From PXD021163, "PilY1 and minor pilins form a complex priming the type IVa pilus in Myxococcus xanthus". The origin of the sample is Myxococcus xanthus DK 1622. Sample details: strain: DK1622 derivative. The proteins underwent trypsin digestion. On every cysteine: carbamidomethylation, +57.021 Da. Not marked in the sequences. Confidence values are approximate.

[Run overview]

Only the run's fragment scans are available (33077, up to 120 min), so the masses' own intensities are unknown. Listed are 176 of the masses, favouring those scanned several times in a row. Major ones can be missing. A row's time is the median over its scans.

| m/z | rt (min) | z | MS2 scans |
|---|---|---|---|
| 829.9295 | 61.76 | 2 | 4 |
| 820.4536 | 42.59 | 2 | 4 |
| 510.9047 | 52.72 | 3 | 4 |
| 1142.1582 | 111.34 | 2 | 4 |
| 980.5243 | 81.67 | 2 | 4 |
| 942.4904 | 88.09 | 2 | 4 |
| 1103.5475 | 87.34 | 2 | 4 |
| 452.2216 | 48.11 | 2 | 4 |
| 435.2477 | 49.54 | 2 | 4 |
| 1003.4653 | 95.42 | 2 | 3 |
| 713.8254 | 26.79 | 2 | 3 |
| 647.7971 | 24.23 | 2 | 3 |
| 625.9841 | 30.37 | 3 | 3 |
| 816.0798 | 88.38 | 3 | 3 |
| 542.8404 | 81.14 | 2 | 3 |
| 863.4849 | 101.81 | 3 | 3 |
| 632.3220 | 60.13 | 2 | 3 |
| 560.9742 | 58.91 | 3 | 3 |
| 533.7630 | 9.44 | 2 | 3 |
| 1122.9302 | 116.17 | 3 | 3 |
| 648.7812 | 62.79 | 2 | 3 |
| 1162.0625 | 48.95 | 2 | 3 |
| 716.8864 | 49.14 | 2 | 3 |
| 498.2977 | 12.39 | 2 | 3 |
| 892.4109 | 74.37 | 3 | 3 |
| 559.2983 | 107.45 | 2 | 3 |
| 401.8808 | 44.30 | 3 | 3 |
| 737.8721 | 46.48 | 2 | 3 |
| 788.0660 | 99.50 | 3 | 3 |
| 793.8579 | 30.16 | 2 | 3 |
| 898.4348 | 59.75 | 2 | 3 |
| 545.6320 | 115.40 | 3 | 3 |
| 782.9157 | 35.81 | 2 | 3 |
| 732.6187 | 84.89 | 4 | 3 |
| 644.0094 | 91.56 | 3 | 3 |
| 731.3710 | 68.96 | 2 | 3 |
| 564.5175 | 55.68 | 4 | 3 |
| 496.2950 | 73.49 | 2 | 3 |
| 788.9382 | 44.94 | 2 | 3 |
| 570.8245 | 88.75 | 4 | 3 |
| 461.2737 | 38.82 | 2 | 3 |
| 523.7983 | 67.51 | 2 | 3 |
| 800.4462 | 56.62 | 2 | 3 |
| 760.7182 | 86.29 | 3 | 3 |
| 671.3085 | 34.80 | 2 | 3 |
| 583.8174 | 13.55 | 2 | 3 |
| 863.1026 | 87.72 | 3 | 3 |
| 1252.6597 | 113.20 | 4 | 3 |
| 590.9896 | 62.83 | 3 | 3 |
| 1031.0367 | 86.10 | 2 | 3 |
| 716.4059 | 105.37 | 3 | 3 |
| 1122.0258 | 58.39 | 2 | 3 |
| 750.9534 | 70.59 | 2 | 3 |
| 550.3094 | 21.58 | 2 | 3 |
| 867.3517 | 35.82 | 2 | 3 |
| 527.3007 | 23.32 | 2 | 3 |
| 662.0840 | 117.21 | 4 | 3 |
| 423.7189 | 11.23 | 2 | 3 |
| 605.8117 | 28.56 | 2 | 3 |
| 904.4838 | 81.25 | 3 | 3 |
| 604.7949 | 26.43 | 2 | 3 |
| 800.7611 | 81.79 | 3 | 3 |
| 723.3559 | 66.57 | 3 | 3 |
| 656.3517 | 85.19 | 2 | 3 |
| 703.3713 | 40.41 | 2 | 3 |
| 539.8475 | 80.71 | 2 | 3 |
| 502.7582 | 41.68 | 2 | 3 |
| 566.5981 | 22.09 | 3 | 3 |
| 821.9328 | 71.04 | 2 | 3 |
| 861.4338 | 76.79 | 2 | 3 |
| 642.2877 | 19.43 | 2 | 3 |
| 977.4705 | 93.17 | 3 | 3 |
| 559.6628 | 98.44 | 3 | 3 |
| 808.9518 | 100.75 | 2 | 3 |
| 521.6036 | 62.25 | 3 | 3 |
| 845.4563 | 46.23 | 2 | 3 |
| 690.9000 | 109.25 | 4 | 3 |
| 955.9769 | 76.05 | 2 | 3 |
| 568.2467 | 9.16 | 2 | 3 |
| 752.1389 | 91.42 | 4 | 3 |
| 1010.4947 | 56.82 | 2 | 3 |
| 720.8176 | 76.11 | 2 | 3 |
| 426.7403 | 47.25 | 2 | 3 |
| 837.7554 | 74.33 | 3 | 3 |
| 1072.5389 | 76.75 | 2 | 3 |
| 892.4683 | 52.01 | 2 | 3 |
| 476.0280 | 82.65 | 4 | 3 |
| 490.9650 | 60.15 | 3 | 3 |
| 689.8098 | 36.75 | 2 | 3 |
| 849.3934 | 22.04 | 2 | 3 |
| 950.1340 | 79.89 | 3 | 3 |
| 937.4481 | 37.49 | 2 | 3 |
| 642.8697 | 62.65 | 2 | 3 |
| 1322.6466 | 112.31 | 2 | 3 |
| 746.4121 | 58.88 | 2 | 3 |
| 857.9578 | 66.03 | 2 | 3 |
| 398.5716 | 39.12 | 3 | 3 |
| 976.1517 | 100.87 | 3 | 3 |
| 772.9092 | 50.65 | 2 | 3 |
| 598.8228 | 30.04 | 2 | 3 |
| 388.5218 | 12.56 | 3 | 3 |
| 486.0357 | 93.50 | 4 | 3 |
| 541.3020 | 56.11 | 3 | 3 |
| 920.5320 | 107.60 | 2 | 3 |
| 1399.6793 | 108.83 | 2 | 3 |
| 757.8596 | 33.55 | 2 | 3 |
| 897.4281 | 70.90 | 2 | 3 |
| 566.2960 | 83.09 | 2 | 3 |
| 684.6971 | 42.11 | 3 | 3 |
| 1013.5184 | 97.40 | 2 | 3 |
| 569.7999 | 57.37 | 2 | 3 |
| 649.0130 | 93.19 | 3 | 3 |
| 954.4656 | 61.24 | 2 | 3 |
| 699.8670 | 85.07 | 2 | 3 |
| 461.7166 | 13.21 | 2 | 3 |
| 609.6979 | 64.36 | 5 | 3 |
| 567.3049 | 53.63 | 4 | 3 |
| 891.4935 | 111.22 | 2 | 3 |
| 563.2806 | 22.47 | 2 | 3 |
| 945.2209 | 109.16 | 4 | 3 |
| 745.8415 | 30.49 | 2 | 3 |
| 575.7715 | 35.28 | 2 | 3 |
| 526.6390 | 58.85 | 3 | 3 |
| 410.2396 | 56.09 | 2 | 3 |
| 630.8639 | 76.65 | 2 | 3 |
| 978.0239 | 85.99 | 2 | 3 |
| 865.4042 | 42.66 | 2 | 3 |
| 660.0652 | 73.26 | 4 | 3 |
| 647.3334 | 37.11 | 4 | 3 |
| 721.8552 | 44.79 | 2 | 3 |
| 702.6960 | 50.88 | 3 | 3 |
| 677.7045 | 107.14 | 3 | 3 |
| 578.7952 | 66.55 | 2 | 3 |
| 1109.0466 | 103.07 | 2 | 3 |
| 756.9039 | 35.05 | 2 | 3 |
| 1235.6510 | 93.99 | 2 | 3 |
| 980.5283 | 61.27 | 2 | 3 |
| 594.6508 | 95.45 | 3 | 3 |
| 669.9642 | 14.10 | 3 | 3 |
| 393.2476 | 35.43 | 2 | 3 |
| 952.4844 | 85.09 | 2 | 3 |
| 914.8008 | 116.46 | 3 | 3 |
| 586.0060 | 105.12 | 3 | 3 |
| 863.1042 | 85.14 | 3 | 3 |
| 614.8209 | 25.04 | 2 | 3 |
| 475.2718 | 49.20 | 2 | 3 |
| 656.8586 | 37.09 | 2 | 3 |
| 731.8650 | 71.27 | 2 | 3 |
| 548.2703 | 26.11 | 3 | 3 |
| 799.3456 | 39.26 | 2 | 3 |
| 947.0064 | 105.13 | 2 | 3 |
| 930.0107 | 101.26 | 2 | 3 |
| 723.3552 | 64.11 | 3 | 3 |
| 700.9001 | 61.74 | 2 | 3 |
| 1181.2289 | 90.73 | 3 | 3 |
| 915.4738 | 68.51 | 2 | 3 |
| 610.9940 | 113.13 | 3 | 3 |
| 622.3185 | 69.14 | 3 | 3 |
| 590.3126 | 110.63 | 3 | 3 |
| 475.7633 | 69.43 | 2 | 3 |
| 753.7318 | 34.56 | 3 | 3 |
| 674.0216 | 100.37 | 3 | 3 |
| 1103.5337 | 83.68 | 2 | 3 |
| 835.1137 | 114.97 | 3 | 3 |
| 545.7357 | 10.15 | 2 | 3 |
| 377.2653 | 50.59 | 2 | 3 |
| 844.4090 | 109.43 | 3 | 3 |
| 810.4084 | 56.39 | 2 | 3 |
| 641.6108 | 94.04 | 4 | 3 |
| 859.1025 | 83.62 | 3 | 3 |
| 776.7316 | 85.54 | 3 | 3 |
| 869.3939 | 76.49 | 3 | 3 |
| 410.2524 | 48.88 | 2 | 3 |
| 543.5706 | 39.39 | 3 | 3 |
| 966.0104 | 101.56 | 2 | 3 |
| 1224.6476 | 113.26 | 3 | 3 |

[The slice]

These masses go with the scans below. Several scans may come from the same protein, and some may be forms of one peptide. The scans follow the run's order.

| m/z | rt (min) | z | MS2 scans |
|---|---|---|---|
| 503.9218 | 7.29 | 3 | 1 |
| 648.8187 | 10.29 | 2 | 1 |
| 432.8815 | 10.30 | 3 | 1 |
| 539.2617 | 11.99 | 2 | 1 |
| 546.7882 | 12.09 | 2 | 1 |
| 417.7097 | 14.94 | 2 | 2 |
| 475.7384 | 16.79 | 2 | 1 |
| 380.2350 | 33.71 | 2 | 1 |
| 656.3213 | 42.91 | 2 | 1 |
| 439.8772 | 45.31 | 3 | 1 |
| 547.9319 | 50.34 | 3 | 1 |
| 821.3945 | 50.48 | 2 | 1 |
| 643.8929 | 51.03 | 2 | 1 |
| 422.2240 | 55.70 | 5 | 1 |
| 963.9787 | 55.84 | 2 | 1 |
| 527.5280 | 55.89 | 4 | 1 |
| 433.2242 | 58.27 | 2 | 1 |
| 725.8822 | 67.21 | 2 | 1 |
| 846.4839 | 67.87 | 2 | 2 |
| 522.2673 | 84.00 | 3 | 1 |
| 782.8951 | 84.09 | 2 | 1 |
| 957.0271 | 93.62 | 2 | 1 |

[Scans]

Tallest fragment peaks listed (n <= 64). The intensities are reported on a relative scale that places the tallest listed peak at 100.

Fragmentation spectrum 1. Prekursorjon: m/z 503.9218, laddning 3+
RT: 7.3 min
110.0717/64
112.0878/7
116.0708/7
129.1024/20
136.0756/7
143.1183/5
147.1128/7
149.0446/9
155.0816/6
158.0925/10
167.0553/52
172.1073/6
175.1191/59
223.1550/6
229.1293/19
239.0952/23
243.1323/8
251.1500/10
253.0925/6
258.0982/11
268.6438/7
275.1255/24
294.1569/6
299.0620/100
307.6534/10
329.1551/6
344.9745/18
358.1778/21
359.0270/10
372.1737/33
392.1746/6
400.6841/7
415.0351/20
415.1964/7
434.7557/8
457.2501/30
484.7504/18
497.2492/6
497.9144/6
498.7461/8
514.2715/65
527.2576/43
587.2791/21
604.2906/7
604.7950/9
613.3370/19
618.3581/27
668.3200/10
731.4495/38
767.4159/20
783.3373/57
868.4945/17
Best candidate: GRDREEGPVGPGQR
Chance of being right: 99%
Source protein: DEAD/DEAH box helicase (MXAN_4864, Q1D2V0)
Peaks accounted for: 514.27 y(5); 175.12 y(1); 783.34 b(7)-NH3; 527.26 b(10)(2+); 372.17 b(6)(2+); 457.25 y(4); 767.42 y(8); 229.13 y(4)(2+); 613.34 y(6); 307.65 b(5)(2+); 668.32 b(13)(2+); 158.09 y(1)-NH3; 604.80 b(12)(2+) 13C; 243.13 b(4)(2+); 498.75 b(9)(2+); 604.29 b(12)(2+); 112.09 Imm-R-NH3; 400.68 b(7)(2+); 497.91 precursor-H2O(3+); 497.25 y(5)-NH3; 392.17 b(7)-NH3(2+); 329.16 b(3); 155.08 GP internal

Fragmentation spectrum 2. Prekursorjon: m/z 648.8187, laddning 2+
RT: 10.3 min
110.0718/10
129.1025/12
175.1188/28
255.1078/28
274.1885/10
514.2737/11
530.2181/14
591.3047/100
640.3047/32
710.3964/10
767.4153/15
Compared with scan 1, this peptide measures about 213.12 Da lighter. Recurring here: that scan's y(1), y(5) and y(8).
Best candidate: DREEGPVGPGQR
Chance of being right: 90%
Source protein: DEAD/DEAH box helicase (MXAN_4864, Q1D2V0)
Peaks accounted for: 591.30 y(11)(2+); 640.30 precursor-NH3(2+); 175.12 y(1); 255.11 b(2)-NH3; 767.42 y(8); 530.22 b(4); 514.27 y(5); 710.40 y(7)

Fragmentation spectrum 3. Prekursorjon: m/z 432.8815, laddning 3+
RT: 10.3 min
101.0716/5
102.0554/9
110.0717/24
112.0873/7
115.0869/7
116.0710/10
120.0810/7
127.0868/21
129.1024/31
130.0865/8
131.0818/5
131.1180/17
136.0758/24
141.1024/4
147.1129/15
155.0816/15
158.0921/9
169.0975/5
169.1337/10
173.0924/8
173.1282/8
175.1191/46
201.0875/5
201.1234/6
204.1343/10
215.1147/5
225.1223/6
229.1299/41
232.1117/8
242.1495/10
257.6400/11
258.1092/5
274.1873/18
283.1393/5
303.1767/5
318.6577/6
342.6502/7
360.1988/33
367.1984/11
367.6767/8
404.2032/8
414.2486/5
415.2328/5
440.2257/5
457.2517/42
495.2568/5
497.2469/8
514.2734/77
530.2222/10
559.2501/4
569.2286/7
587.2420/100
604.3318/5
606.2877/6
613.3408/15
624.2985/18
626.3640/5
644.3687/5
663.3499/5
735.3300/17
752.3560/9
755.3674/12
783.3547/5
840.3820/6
Same neutral mass as scan 2, in a different charge state and at about the same time. The peaks in common include scan 2's b(4), y(1) and y(5).
Best candidate: DREEGPVGPGQR
Chance of being right: 99%
Source protein: DEAD/DEAH box helicase (MXAN_4864, Q1D2V0)
Peaks accounted for: 587.24 b(5); 514.27 y(5); 175.12 y(1); 457.25 y(4); 229.13 y(4)(2+); 360.20 y(3); 127.09 GP-CO internal; 613.34 y(6); 155.08 GP internal; 257.64 y(5)(2+); 530.22 b(4); 102.06 Imm-E; 158.09 y(1)-NH3; 497.25 y(5)-NH3; 569.23 b(5)-H2O; 342.65 b(6)(2+); 112.09 Imm-R-NH3; 840.38 b(8); 283.14 PGQ internal; 101.07 Imm-Q; 303.18 y(2); 440.23 y(4)-NH3; 559.25 a(5)

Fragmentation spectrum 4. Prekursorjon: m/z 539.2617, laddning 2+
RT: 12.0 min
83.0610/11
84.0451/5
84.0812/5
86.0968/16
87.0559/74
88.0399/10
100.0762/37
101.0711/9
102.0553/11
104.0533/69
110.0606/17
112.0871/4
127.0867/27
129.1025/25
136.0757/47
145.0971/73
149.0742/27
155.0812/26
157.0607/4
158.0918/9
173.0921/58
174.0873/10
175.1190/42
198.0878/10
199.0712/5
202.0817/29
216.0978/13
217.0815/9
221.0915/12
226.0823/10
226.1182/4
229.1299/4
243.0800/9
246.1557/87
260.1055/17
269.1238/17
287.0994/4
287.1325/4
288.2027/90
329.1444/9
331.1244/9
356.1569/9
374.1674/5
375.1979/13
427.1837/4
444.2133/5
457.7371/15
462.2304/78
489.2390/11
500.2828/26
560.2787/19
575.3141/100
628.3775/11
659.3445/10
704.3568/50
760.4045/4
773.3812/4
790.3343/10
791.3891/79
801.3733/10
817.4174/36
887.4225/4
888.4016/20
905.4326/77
Best candidate: ATNSELSEAR
Chance of being right: 99%
Source protein: Protein phosphatase/cyclic nucleotide-binding domain protein (MXAN_4398, Q1D452)
Peaks accounted for: 575.31 y(5); 246.16 y(2); 791.39 y(7); 462.23 y(4); 905.43 y(8); 87.06 Imm-N; 145.10 a(2); 173.09 b(2); 704.36 y(6); 175.12 y(1); 202.08 NS internal; 155.08 b(2)-H2O; 888.40 y(8)-NH3; 269.12 b(3)-H2O; 86.10 Imm-L/I; 216.10 TN internal; 375.20 y(3); 102.06 Imm-E; 198.09 TN-H2O internal; 174.09 NS-CO internal; 331.12 NSE internal; 217.08 SE internal; 158.09 y(1)-NH3; 356.16 b(4)-H2O; 84.05 Imm-E-H2O; 199.07 SE-H2O internal; 374.17 b(4); 229.13 y(2)-NH3; 287.13 b(3); 112.09 Imm-R-NH3; 887.42 y(8)-H2O; 773.38 y(7)-H2O

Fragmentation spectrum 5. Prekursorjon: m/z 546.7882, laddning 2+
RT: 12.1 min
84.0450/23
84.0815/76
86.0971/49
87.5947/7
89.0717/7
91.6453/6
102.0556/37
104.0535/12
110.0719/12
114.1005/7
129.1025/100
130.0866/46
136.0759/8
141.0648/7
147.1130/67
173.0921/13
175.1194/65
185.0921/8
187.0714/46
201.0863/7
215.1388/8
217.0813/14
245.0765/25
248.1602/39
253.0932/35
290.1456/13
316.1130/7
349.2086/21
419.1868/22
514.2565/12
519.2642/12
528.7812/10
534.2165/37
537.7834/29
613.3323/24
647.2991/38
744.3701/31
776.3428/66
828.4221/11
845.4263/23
Best candidate: EREVVMTTK
Chance of being right: 99%
Source protein: Oxidoreductase, short chain dehydrogenase/reductase family (MXAN_0817, Q1DE43)
Peaks accounted for: 129.10 y(1)-H2O; 84.08 Imm-K-NH3; 147.11 y(1); 130.09 y(1)-NH3; 248.16 y(2); 102.06 a(1); 744.37 b(6); 537.78 precursor-H2O(2+); 613.33 b(5); 845.43 b(7); 84.05 Imm-E-H2O; 349.21 y(3); 514.26 b(4); 104.05 Imm-M

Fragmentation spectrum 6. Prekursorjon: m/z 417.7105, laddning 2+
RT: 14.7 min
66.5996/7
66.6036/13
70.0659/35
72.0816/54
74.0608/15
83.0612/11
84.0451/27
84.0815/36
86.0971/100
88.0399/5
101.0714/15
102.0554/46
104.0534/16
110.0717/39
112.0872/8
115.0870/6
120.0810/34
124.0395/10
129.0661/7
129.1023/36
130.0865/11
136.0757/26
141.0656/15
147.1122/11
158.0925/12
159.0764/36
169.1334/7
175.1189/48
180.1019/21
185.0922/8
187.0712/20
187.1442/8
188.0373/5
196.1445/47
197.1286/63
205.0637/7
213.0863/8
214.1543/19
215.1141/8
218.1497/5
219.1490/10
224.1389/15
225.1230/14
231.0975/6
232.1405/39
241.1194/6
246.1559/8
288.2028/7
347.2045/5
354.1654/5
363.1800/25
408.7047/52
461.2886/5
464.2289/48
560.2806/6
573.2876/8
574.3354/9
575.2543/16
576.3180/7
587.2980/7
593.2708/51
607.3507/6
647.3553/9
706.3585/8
Best candidate: QLETMGR
Chance of being right: 99%
Source protein: DEAD/DEAH box helicase (MXAN_4864, Q1D2V0)
Peaks accounted for: 86.10 Imm-L/I; 408.70 precursor-H2O(2+); 593.27 y(5); 175.12 y(1); 464.23 y(4); 102.06 Imm-E; 232.14 y(2); 84.05 Imm-E-H2O; 363.18 y(3); 214.15 a(2); 104.05 Imm-M; 224.14 b(2)-H2O; 74.06 Imm-T; 101.07 a(1); 225.12 b(2)-NH3; 158.09 y(1)-NH3; 112.09 Imm-R-NH3; 215.11 y(2)-NH3; 706.36 y(6); 354.17 b(3)-NH3

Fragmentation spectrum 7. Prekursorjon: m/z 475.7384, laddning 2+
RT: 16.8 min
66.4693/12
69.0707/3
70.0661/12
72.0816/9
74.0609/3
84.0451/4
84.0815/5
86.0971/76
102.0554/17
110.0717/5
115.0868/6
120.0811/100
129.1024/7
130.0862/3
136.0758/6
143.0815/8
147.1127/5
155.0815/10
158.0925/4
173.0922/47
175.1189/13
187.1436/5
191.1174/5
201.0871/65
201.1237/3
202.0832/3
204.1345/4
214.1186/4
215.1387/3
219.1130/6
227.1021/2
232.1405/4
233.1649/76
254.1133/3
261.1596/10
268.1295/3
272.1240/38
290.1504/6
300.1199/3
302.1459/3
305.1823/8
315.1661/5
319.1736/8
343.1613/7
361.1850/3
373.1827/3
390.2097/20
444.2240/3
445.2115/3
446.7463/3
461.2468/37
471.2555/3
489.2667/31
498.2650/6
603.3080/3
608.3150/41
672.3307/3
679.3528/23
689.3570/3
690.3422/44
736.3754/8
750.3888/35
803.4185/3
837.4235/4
Best candidate: AEAAFAASGR
Chance of being right: 99%
Source protein: DEAD/DEAH box helicase (MXAN_4864, Q1D2V0)
Peaks accounted for: 120.08 Imm-F; 201.09 b(2); 173.09 a(2); 608.32 y(6); 272.12 b(3); 461.25 y(5); 750.39 y(8); 679.35 y(7); 390.21 y(4); 102.06 Imm-E; 175.12 y(1); 143.08 AA internal; 319.17 y(3); 343.16 b(4); 219.11 AF internal; 290.15 AAF internal; 115.09 AA-CO internal; 191.12 AF-CO internal; 315.17 a(4); 84.05 Imm-E-H2O; 232.14 y(2); 158.09 y(1)-NH3; 302.15 y(3)-NH3; 254.11 b(3)-H2O; 373.18 y(4)-NH3; 361.19 AAFA internal; 444.22 y(5)-NH3

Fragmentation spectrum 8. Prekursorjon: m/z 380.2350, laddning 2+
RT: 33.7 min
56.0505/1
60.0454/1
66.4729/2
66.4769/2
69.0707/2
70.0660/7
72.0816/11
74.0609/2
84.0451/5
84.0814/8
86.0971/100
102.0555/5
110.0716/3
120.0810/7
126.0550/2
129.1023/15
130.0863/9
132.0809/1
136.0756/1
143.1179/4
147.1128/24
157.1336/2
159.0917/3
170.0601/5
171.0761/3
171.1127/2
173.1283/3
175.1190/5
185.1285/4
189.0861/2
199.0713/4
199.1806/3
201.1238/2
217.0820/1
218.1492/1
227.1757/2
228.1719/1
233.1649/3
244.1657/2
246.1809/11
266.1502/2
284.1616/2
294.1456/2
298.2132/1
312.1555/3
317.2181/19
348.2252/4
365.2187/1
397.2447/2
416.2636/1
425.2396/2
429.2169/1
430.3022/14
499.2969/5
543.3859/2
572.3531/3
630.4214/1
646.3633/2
Best candidate: ESILAVK
Chance of being right: 99%
Source protein: Protein phosphatase/cyclic nucleotide-binding domain protein (MXAN_4398, Q1D452)
Peaks accounted for: 86.10 Imm-L/I; 147.11 y(1); 317.22 y(3); 129.10 y(1)-H2O; 430.30 y(4); 246.18 y(2); 72.08 Imm-V; 130.09 y(1)-NH3; 84.08 Imm-K-NH3; 102.06 a(1); 84.05 Imm-E-H2O; 143.12 AV-CO internal; 185.13 LA internal; 199.07 b(2)-H2O; 173.13 SI-CO internal; 199.18 IL-CO internal; 312.16 b(3)-H2O; 543.39 y(5); 171.11 AV internal; 157.13 LA-CO internal; 201.12 SI internal; 425.24 b(4)-H2O; 189.09 a(2); 227.18 IL internal; 298.21 ILA internal; 217.08 b(2); 228.17 y(2)-H2O; 630.42 y(6); 60.05 Imm-S

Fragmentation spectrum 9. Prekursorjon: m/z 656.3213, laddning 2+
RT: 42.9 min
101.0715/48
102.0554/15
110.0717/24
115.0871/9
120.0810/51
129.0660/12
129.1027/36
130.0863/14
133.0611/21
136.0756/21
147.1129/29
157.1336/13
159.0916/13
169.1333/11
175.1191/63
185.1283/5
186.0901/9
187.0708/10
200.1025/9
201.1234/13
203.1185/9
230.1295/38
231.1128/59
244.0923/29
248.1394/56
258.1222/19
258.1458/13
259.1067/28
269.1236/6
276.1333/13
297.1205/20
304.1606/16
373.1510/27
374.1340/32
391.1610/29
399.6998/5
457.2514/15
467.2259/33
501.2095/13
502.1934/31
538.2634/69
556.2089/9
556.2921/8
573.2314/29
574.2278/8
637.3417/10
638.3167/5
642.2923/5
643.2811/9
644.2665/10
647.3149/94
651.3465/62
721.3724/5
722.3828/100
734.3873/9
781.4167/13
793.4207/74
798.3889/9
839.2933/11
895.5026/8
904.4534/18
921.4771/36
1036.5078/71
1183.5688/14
Best candidate: QFDQAALAYER
Chance of being right: 99%
Source protein: DEAD/DEAH box helicase (MXAN_4864, Q1D2V0)
Peaks accounted for: 722.38 y(6); 647.31 precursor-H2O(2+); 793.42 y(7); 1036.51 y(9); 538.26 y(4); 175.12 y(1); 651.35 y(5); 248.14 a(2); 120.08 Imm-F; 101.07 a(1); 921.48 y(8); 467.23 y(3); 374.13 b(3)-NH3; 502.19 b(4)-NH3; 573.23 b(5)-NH3; 244.09 DQ internal; 391.16 b(3); 259.11 b(2)-NH3; 373.15 b(3)-H2O; 136.08 Imm-Y; 258.12 b(2)-H2O; 904.45 y(8)-NH3; 304.16 y(2); 102.06 Imm-E; 1183.57 y(10); 501.21 b(4)-H2O; 276.13 b(2); 157.13 AL-CO internal; 644.27 b(6)-NH3; 643.28 b(6)-H2O; 200.10 QA internal; 185.13 AL internal

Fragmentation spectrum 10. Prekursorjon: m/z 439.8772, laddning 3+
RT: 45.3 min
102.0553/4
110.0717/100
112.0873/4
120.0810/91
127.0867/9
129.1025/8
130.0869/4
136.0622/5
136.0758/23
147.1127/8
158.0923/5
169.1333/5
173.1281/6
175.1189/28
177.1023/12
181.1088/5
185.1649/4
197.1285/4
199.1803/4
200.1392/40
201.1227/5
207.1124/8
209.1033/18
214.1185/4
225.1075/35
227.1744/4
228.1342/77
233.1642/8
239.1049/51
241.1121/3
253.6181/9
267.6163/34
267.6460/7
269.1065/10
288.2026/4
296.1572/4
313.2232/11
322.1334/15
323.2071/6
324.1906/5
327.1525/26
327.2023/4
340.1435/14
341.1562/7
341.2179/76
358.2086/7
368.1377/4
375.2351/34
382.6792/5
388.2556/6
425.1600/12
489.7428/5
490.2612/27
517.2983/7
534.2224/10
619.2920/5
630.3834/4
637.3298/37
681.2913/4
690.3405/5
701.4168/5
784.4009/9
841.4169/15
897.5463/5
Best candidate: HAMHGFFDSLR
Chance of being right: 99%
Source protein: Oxidoreductase, short chain dehydrogenase/reductase family (MXAN_0817, Q1DE43)
Peaks accounted for: 110.07 Imm-H; 120.08 Imm-F; 239.10 b(4)(2+); 637.33 y(5); 267.62 b(5)(2+); 375.24 y(3); 175.12 y(1); 490.26 y(4); 209.10 b(2); 322.13 b(3)-H2O; 841.42 y(7); 340.14 b(3); 269.11 MH internal; 534.22 b(5); 784.40 y(6); 358.21 y(3)-NH3; 173.13 SL-CO internal; 489.74 y(8)(2+); 201.12 SL internal; 158.09 y(1)-NH3; 181.11 a(2); 112.09 Imm-R-NH3; 288.20 y(2); 681.29 b(6); 241.11 MH-CO internal

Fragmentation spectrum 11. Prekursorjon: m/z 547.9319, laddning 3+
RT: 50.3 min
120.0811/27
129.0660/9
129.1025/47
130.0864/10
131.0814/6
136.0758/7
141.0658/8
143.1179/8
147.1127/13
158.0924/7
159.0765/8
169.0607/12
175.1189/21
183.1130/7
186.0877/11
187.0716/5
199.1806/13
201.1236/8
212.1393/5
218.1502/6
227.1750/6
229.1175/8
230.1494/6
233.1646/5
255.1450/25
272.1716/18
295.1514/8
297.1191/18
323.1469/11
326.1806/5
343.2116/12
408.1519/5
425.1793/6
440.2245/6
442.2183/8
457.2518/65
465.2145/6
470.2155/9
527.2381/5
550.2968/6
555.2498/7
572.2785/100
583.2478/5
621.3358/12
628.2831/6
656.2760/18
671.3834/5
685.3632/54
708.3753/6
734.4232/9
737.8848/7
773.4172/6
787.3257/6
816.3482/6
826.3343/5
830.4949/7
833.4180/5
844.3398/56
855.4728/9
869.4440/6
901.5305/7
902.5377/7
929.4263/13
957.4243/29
Best candidate: AGGHFGEMGLIDNAPR
Chance of being right: 99%
Source protein: Protein phosphatase/cyclic nucleotide-binding domain protein (MXAN_4398, Q1D452)
Peaks accounted for: 572.28 y(5); 457.25 y(4); 844.34 b(9); 685.36 y(6); 957.42 b(10); 120.08 Imm-F; 255.15 y(2)-NH3; 175.12 y(1); 272.17 y(2); 656.28 b(7); 929.43 a(10); 199.18 LI-CO internal; 169.06 GE-H2O internal; 343.21 y(3); 323.15 b(4); 186.09 b(3); 855.47 y(8); 470.22 b(5); 129.07 b(2); 229.12 ID internal; 295.15 a(4); 442.22 a(5); 201.12 ID-CO internal; 159.08 GE-CO internal; 555.25 y(5)-NH3; 158.09 a(3); 440.22 y(4)-NH3; 227.18 LI internal; 787.33 b(8); 816.35 a(9); 628.28 a(7); 826.33 b(9)-H2O; 187.07 GE internal; 326.18 y(3)-NH3; 527.24 b(6)

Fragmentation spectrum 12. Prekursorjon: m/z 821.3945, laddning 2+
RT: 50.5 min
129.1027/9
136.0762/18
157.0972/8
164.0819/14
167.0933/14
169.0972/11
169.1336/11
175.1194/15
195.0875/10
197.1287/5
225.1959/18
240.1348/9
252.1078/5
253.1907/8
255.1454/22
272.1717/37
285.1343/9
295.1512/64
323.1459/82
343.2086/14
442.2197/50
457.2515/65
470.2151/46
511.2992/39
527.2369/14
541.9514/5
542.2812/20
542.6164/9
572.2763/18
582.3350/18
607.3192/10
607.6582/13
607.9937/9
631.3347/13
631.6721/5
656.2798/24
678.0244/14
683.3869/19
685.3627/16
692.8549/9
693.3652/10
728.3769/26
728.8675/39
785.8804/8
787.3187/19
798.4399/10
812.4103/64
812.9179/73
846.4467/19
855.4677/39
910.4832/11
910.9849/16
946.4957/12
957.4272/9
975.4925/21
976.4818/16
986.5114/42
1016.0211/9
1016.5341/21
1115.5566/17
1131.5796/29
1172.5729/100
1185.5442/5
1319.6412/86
Same neutral mass as scan 11, in a different charge state and at about the same time. Recurring here: that scan's b(10), y(1), y(2), y(3), y(4), y(5), y(6) and y(8).
Best candidate: AGGHFGEMGLIDNAPR
Chance of being right: 99%
Source protein: Protein phosphatase/cyclic nucleotide-binding domain protein (MXAN_4398, Q1D452)
Peaks accounted for: 1172.57 y(11); 1319.64 y(12); 323.15 b(4); 457.25 y(4); 295.15 a(4); 442.22 a(5); 470.22 b(5); 986.51 y(9); 855.47 y(8); 272.17 y(2); 656.28 b(7); 255.15 y(2)-NH3; 787.32 b(8); 572.28 y(5); 1115.56 y(10); 685.36 y(6); 175.12 y(1); 167.09 GH-CO internal; 343.21 y(3); 527.24 b(6); 169.10 AP internal; 195.09 GH internal; 798.44 y(7); 285.13 HF internal; 957.43 b(10); 785.88 y(15)(2+); 252.11 GGH internal; 1185.54 b(12)
Another precursor seems to contribute: RGQGPETTIVHHAAPAPVAASVGVEYTAPAAPR, charge 4, m/z 820.43; its peaks: 511.30 y(5); 582.34 y(6); 683.39 y(7); 846.45 y(8); 975.49 y(9); 1131.58 y(11)

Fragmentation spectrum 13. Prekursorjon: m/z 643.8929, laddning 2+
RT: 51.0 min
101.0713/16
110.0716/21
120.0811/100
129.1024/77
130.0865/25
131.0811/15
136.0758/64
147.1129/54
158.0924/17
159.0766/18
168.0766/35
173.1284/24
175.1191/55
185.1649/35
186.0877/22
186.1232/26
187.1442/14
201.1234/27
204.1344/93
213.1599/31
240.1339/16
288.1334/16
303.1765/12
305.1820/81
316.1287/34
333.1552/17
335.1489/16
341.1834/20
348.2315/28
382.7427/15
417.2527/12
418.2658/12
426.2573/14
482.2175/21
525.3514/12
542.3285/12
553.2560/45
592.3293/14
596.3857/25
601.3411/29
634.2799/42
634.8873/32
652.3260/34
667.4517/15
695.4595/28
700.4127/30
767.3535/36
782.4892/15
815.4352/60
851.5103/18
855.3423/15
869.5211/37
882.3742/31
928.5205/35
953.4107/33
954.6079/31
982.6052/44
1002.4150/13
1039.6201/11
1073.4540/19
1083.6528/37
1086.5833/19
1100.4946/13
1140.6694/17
Best candidate: RGLVVAVSSLTGK
Chance of being right: 99%
Source protein: Oxidoreductase, short chain dehydrogenase/reductase family (MXAN_0817, Q1DE43)
Peaks accounted for: 204.13 y(2); 305.18 y(3); 129.10 y(1)-H2O; 147.11 y(1); 982.61 b(10); 1083.65 b(11); 869.52 b(9); 634.89 precursor-H2O(2+); 954.61 a(10); 695.46 b(7); 348.23 b(7)(2+); 186.12 y(2)-H2O; 130.09 y(1)-NH3; 596.39 b(6); 851.51 b(9)-H2O; 1140.67 b(12); 782.49 b(8); 382.74 b(8)-H2O(2+); 426.26 b(9)-H2O(2+); 592.33 y(6); 542.33 b(11)(2+); 418.27 y(4); 525.35 b(5)

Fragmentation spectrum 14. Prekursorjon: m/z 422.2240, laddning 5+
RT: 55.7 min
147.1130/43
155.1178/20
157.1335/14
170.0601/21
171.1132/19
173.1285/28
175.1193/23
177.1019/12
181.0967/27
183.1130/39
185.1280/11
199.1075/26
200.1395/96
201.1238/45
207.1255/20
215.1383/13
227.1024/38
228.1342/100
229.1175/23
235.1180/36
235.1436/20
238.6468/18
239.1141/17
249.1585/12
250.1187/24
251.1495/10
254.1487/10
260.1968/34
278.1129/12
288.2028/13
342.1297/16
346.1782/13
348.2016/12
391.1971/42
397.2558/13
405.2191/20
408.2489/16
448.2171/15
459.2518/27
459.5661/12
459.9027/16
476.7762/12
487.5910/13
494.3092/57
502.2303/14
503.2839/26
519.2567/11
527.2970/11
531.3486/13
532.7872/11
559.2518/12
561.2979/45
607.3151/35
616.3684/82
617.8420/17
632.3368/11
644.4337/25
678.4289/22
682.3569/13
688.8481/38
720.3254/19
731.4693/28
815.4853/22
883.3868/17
Best candidate: INYLGAVYCTHHALPHLK
Chance of being right: 50%
Could also be: INYLGAVYCTHHALPHIK (prob. 50%)
Source protein: Oxidoreductase, short chain dehydrogenase/reductase family (MXAN_0817, Q1DE43)
Fragments explained for the leading candidate: 228.13 b(2); 200.14 a(2); 494.31 y(4); 561.30 b(5); 147.11 y(1); 391.20 b(3); 688.85 y(11)(2+); 607.32 y(10)(2+); 260.20 y(2); 815.49 y(7); 678.43 y(6); 405.22 y(10)(3+); 408.25 y(7)(2+); 459.90 y(11)(3+) 13C; 448.22 NYLG internal; 397.26 y(3); 476.78 y(8)(2+); 459.57 y(11)(3+); 348.20 LPH internal; 527.30 y(9)(2+); 632.34 b(6)

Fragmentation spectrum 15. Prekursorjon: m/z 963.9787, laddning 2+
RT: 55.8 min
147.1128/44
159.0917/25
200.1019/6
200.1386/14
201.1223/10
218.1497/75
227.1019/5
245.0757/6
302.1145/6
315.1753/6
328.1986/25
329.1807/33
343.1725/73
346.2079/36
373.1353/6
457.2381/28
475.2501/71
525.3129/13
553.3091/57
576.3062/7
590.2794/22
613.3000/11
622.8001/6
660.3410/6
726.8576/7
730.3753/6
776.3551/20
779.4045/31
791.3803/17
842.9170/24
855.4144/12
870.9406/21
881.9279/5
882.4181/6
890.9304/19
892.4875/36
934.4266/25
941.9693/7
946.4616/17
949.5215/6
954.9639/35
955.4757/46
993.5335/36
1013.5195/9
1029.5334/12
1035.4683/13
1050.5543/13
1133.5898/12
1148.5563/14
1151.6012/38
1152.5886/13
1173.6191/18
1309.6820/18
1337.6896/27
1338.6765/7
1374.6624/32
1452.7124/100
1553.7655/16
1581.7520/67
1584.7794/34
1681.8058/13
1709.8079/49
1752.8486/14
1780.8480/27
Best candidate: GERPLPELTGTWDEQAK
Chance of being right: 99%
Source protein: DEAD/DEAH box helicase (MXAN_4864, Q1D2V0)
Peaks accounted for: 1452.71 b(13); 218.15 y(2); 343.17 b(3); 475.25 y(4); 1581.75 b(14); 553.31 b(5); 1709.81 b(15); 955.48 precursor-NH3(2+); 147.11 y(1); 1151.60 b(11); 346.21 y(3); 993.53 b(9); 892.49 b(8); 1584.78 y(14); 329.18 y(3)-NH3; 1374.66 y(12); 779.40 b(7); 457.24 y(4)-H2O; 1337.69 b(12); 1780.85 b(16); 328.20 y(3)-H2O; 934.43 y(8); 159.09 Imm-W; 590.28 y(5); 870.94 y(15)(2+); 776.36 y(6); 890.93 b(16)(2+); 1309.68 a(12); 791.38 b(14)(2+); 1553.77 a(14); 1148.56 y(10); 200.14 y(2)-H2O; 1752.85 a(16); 525.31 a(5); 1050.55 b(10); 1681.81 a(15); 1035.47 y(9); 855.41 b(15)(2+); 1133.59 b(11)-H2O; 201.12 y(2)-NH3; 726.86 b(13)(2+); 576.31 b(11)(2+); 315.18 a(3); 660.34 b(12)-H2O(2+); 373.14 DEQ internal; 302.11 WD internal; 245.08 DE internal; 882.42 b(16)-NH3(2+); 200.10 QA internal; 881.93 b(16)-H2O(2+); 227.10 PE internal

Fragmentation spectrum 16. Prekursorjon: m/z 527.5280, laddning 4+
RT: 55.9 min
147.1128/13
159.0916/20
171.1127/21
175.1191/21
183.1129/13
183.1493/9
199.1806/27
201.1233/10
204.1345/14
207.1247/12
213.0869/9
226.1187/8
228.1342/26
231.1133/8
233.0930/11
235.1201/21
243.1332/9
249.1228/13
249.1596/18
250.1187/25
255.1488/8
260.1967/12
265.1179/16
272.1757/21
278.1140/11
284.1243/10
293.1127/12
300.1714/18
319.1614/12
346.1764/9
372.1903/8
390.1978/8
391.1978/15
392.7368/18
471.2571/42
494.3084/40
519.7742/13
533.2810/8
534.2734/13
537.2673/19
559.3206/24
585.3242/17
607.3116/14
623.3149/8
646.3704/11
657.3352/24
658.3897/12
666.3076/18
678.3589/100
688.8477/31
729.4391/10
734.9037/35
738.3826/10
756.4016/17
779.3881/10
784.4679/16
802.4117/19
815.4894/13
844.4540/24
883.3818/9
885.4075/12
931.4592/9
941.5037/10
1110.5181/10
Best candidate: INYLGAVYCTHHALPHLK
Chance of being right: 50%
Could also be: INYLGAVYCTHHALPHIK (prob. 50%)
Source protein: Oxidoreductase, short chain dehydrogenase/reductase family (MXAN_0817, Q1DE43)
Fragments explained for the leading candidate: 494.31 y(4); 688.85 y(11)(2+); 228.13 b(2); 802.41 y(14)(2+); 391.20 b(3); 607.31 y(10)(2+); 147.11 y(1); 815.49 y(7); 260.20 y(2); 738.38 y(12)(2+)
Another precursor seems to contribute: EFLEFADGK, charge 2, m/z 528.26; its peaks: 204.13 y(2); 319.16 y(3); 390.20 y(4); 537.27 y(5); 666.31 y(6); 779.39 y(7)

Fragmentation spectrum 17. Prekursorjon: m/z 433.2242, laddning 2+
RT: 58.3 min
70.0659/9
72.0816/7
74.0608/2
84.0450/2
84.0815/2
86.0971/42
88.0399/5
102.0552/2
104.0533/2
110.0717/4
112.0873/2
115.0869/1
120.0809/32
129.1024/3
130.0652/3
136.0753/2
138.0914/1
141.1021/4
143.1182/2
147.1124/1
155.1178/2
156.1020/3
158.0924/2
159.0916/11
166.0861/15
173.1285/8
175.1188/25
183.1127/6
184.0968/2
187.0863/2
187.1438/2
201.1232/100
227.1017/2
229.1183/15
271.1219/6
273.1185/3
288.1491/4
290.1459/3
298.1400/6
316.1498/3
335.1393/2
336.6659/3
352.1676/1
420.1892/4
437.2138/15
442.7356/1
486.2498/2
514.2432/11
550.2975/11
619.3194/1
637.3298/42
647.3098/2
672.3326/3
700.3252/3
Best candidate: DLSLFDR
Chance of being right: 99%
Source protein: Oxidoreductase, short chain dehydrogenase/reductase family (MXAN_0817, Q1DE43)
Peaks accounted for: 201.12 a(2); 637.33 y(5); 86.10 Imm-L/I; 120.08 Imm-F; 175.12 y(1); 437.21 y(3); 229.12 b(2); 550.30 y(4); 298.14 b(3)-H2O; 88.04 a(1); 420.19 y(3)-NH3; 273.12 y(2)-NH3; 316.15 b(3); 290.15 y(2); 158.09 y(1)-NH3; 112.09 Imm-R-NH3; 619.32 y(5)-H2O

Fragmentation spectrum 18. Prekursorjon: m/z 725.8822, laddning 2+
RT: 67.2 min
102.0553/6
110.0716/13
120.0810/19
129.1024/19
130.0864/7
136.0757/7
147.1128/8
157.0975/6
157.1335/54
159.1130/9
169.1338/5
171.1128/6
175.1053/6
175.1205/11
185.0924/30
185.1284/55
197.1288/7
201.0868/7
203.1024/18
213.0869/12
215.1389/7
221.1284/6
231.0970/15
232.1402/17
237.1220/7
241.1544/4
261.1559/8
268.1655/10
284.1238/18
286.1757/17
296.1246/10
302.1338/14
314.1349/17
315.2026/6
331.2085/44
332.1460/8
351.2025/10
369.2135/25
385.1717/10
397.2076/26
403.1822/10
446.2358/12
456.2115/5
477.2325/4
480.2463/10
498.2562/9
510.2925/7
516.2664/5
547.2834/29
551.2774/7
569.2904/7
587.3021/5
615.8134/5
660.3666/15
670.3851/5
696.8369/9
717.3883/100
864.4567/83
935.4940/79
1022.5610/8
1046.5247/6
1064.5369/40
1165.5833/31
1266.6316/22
Best candidate: ALTTEAFGLTDVGR
Chance of being right: 99%
Source protein: Protein phosphatase/cyclic nucleotide-binding domain protein (MXAN_4398, Q1D452)
Peaks accounted for: 717.39 y(7); 864.46 y(8); 935.49 y(9); 185.13 b(2); 157.13 a(2); 331.21 y(3); 1064.54 y(10); 1165.58 y(11); 185.09 TT-H2O internal; 547.28 y(5); 369.21 b(4)-H2O; 1266.63 y(12); 129.10 VG-CO internal; 120.08 Imm-F; 284.12 TEA-H2O internal; 203.10 TT internal; 314.13 TTE-H2O internal; 232.14 y(2); 286.18 b(3); 231.10 TE internal; 660.37 y(6); 302.13 TEA internal; 446.24 y(4); 213.09 TE-H2O internal; 175.12 y(1); 403.18 TTEA internal; 268.17 b(3)-H2O; 498.26 b(5)-H2O; 332.15 TTE internal; 201.09 EA internal; 197.13 LT-H2O internal; 569.29 b(6)-H2O; 215.14 LT internal; 157.10 VG internal; 1046.52 y(10)-H2O; 102.06 Imm-E; 171.11 GL internal; 587.30 b(6); 516.27 b(5)

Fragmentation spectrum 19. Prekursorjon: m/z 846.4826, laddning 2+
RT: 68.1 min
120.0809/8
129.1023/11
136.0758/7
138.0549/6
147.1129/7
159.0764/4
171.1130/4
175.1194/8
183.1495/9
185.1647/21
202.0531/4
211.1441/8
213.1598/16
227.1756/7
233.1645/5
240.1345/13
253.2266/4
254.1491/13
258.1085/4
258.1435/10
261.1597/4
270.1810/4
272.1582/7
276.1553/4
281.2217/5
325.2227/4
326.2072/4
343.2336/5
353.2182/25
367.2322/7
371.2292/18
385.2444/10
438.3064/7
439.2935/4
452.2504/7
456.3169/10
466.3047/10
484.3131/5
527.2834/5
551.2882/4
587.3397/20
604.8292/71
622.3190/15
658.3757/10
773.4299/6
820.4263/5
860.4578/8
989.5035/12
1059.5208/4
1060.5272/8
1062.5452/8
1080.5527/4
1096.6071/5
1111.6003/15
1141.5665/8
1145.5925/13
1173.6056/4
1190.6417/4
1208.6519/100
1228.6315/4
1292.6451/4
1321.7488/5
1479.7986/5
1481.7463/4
Best candidate: LVGTLPPDQLAPTLEK
Chance of being right: 99%
Source protein: DEAD/DEAH box helicase (MXAN_4864, Q1D2V0)
Peaks accounted for: 1208.65 y(11); 604.83 y(11)(2+); 353.22 b(4)-H2O; 185.16 a(2); 587.34 y(5); 371.23 b(4); 213.16 b(2); 622.32 PPDQLA internal; 1111.60 y(10); 254.15 GTL-H2O internal; 129.10 y(1)-H2O; 258.14 y(2)-H2O; 658.38 y(6); 466.30 b(5)-H2O; 456.32 a(5); 183.15 LP-CO internal; 211.14 LP internal; 272.16 GTL internal; 147.11 y(1); 1479.80 y(14); 343.23 a(4); 484.31 b(5); 159.08 GT internal; 270.18 b(3); 1190.64 y(11)-H2O; 276.16 y(2)

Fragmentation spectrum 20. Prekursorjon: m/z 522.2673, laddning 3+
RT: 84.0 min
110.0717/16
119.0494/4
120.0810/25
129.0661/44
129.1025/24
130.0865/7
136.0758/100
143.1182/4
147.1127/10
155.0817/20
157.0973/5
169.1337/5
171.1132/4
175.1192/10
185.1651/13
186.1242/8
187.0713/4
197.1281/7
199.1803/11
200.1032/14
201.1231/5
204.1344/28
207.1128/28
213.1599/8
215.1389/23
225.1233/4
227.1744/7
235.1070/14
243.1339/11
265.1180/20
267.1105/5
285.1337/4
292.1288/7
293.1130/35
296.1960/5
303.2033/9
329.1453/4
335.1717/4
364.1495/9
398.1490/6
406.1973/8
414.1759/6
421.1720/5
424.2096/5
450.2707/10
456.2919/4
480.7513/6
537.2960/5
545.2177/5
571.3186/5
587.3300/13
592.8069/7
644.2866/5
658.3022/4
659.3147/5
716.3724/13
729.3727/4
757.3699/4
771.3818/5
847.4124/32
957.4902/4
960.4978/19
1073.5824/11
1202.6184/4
Best candidate: AGAYELLMEHFVGK
Chance of being right: 99%
Source protein: DEAD/DEAH box helicase (MXAN_4864, Q1D2V0)
Peaks accounted for: 136.08 Imm-Y; 129.07 b(2); 293.11 YE internal; 847.41 y(7); 204.13 y(2); 207.11 AY-CO internal; 120.08 Imm-F; 129.10 y(1)-H2O; 215.14 EL-CO internal; 265.12 YE-CO internal; 960.50 y(8); 110.07 Imm-H; 200.10 b(3); 235.11 AY internal; 716.37 y(6); 587.33 y(5); 199.18 LL-CO internal; 1073.58 y(9); 243.13 EL internal; 450.27 y(4); 147.11 y(1); 303.20 y(3); 364.15 AYE internal; 186.12 y(2)-H2O; 406.20 YEL internal; 592.81 y(10)-H2O(2+); 130.09 y(1)-NH3; 292.13 GAY internal; 227.17 LL internal; 480.75 y(8)(2+); 414.18 EHF internal; 398.15 MEH internal; 545.22 MEHF internal; 267.11 EH internal; 421.17 GAYE internal; 157.10 VG internal; 424.21 y(7)(2+); 537.30 y(9)(2+); 1202.62 y(10); 225.12 EL-H2O internal; 285.13 HF internal

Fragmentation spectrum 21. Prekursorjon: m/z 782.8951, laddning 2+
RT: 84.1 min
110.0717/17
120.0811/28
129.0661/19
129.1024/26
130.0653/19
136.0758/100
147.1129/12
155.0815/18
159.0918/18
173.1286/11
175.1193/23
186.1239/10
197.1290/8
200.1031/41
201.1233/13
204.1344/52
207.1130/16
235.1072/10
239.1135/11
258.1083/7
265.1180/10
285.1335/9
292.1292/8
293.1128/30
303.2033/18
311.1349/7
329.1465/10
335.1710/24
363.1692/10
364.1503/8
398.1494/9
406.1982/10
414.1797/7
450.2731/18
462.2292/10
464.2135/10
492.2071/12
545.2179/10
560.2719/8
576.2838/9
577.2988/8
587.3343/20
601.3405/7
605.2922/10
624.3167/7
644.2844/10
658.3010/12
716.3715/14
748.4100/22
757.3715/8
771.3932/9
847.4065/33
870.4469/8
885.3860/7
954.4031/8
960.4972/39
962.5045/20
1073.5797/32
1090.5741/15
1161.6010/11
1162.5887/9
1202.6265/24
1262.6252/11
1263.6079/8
Same neutral mass as scan 20, in a different charge state and at about the same time. Recurring here: scan 20's y(3), y(4), y(5), y(6), y(7), y(8), y(9) and y(10).
Best candidate: AGAYELLMEHFVGK
Chance of being right: 99%
Source protein: DEAD/DEAH box helicase (MXAN_4864, Q1D2V0)
Peaks accounted for: 136.08 Imm-Y; 204.13 y(2); 200.10 b(3); 960.50 y(8); 847.41 y(7); 1073.58 y(9); 293.11 YE internal; 120.08 Imm-F; 129.10 y(1)-H2O; 335.17 a(4); 1202.63 y(10); 587.33 y(5); 129.07 b(2); 450.27 y(4); 303.20 y(3); 110.07 Imm-H; 207.11 AY-CO internal; 716.37 y(6); 492.21 b(5); 147.11 y(1); 186.12 y(2)-H2O; 406.20 YEL internal; 363.17 b(4); 235.11 AY internal; 464.21 a(5); 545.22 MEHF internal; 265.12 YE-CO internal; 605.29 b(6); 285.13 HF internal; 398.15 MEH internal; 364.15 AYE internal; 577.30 a(6); 292.13 GAY internal; 414.18 EHF internal

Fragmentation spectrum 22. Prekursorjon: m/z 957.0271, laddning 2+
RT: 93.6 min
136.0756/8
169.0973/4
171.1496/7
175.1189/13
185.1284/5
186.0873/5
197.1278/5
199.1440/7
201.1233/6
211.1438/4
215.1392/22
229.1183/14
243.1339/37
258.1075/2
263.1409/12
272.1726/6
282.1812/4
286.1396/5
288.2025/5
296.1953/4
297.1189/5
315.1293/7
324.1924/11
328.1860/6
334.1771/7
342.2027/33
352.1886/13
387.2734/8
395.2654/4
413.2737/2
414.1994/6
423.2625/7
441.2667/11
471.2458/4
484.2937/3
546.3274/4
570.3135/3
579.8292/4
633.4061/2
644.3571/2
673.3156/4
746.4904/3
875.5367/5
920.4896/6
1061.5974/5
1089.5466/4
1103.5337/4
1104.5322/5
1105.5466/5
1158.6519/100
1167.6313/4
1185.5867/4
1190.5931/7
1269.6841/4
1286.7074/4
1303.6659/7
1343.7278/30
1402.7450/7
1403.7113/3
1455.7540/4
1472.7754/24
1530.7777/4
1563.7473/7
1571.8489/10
Best candidate: EIVVEGQPGEELFVVIR
Chance of being right: 99%
Source protein: Protein phosphatase/cyclic nucleotide-binding domain protein (MXAN_4398, Q1D452)
Peaks accounted for: 1158.65 y(10); 243.13 b(2); 342.20 b(3); 1343.73 y(12); 1472.78 y(13); 215.14 a(2); 229.12 VE internal; 175.12 y(1); 441.27 b(4); 324.19 b(3)-H2O; 1571.85 y(14); 387.27 y(3); 315.13 EGQ internal; 171.15 VV-CO internal; 423.26 b(4)-H2O; 199.14 VV internal; 328.19 VVE internal; 201.12 VE-CO internal; 414.20 VEGQ internal; 288.20 y(2); 286.14 VEG internal; 1061.60 y(9); 186.09 GQ internal; 875.54 y(7); 297.12 EGQ-H2O internal; 579.83 y(10)(2+); 1286.71 y(11); 1269.68 y(11)-NH3; 1455.75 y(13)-NH3; 673.32 PGEELF internal; 746.49 y(6); 570.31 b(5); 413.27 a(4); 633.41 y(5)

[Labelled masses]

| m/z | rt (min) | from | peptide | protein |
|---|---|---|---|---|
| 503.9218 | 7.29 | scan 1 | GRDREEGPVGPGQR | DEAD/DEAH box helicase (Q1D2V0) |
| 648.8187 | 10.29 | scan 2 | DREEGPVGPGQR | DEAD/DEAH box helicase (Q1D2V0) |
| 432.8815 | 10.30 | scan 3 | DREEGPVGPGQR | DEAD/DEAH box helicase (Q1D2V0) |
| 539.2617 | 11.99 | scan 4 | ATNSELSEAR | Protein phosphatase/cyclic nucleotide-binding domain protein (Q1D452) |
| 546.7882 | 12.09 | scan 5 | EREVVMTTK | Oxidoreductase, short chain dehydrogenase/reductase family (Q1DE43) |
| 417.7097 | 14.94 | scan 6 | QLETMGR | DEAD/DEAH box helicase (Q1D2V0) |
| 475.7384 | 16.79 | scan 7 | AEAAFAASGR | DEAD/DEAH box helicase (Q1D2V0) |
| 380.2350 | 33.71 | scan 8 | ESILAVK | Protein phosphatase/cyclic nucleotide-binding domain protein (Q1D452) |
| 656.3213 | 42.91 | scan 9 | QFDQAALAYER | DEAD/DEAH box helicase (Q1D2V0) |
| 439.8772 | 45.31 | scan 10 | HAMHGFFDSLR | Oxidoreductase, short chain dehydrogenase/reductase family (Q1DE43) |
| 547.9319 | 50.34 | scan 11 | AGGHFGEMGLIDNAPR | Protein phosphatase/cyclic nucleotide-binding domain protein (Q1D452) |
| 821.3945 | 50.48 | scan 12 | AGGHFGEMGLIDNAPR | Protein phosphatase/cyclic nucleotide-binding domain protein (Q1D452) |
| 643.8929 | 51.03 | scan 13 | RGLVVAVSSLTGK | Oxidoreductase, short chain dehydrogenase/reductase family (Q1DE43) |
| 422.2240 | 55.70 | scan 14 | INYLGAVYCTHHALPHLK (I or L uncertain) | Oxidoreductase, short chain dehydrogenase/reductase family (Q1DE43) |
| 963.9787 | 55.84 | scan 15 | GERPLPELTGTWDEQAK | DEAD/DEAH box helicase (Q1D2V0) |
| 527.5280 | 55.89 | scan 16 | INYLGAVYCTHHALPHLK (I or L uncertain) | Oxidoreductase, short chain dehydrogenase/reductase family (Q1DE43) |
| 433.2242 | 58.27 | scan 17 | DLSLFDR | Oxidoreductase, short chain dehydrogenase/reductase family (Q1DE43) |
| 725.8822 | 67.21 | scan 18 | ALTTEAFGLTDVGR | Protein phosphatase/cyclic nucleotide-binding domain protein (Q1D452) |
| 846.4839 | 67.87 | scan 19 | LVGTLPPDQLAPTLEK | DEAD/DEAH box helicase (Q1D2V0) |
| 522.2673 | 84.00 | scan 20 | AGAYELLMEHFVGK | DEAD/DEAH box helicase (Q1D2V0) |
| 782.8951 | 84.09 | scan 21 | AGAYELLMEHFVGK | DEAD/DEAH box helicase (Q1D2V0) |
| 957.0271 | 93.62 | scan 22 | EIVVEGQPGEELFVVIR | Protein phosphatase/cyclic nucleotide-binding domain protein (Q1D452) |

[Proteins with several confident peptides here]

- Scans 1, 2, 3, 6, 7, 9, 15, 19, 20 and 21: 8 peptides of DEAD/DEAH box helicase (MXAN_4864, Q1D2V0). These scans cover residues 55-68, 221-230, 300-323, 369-398 and 413-423 of its 626 residues.
- Scans 4, 8, 11, 12, 18 and 22: 5 peptides of Protein phosphatase/cyclic nucleotide-binding domain protein (MXAN_4398, Q1D452). These scans cover residues 2-15, 304-320, 337-352, 379-385 and 400-409 of its 424 residues.
- Scans 5, 10, 13, 14, 16 and 17: 5 peptides of Oxidoreductase, short chain dehydrogenase/reductase family (MXAN_0817, Q1DE43). These scans cover residues 104-110, 114-131, 134-146, 160-170 and 233-241 of its 269 residues.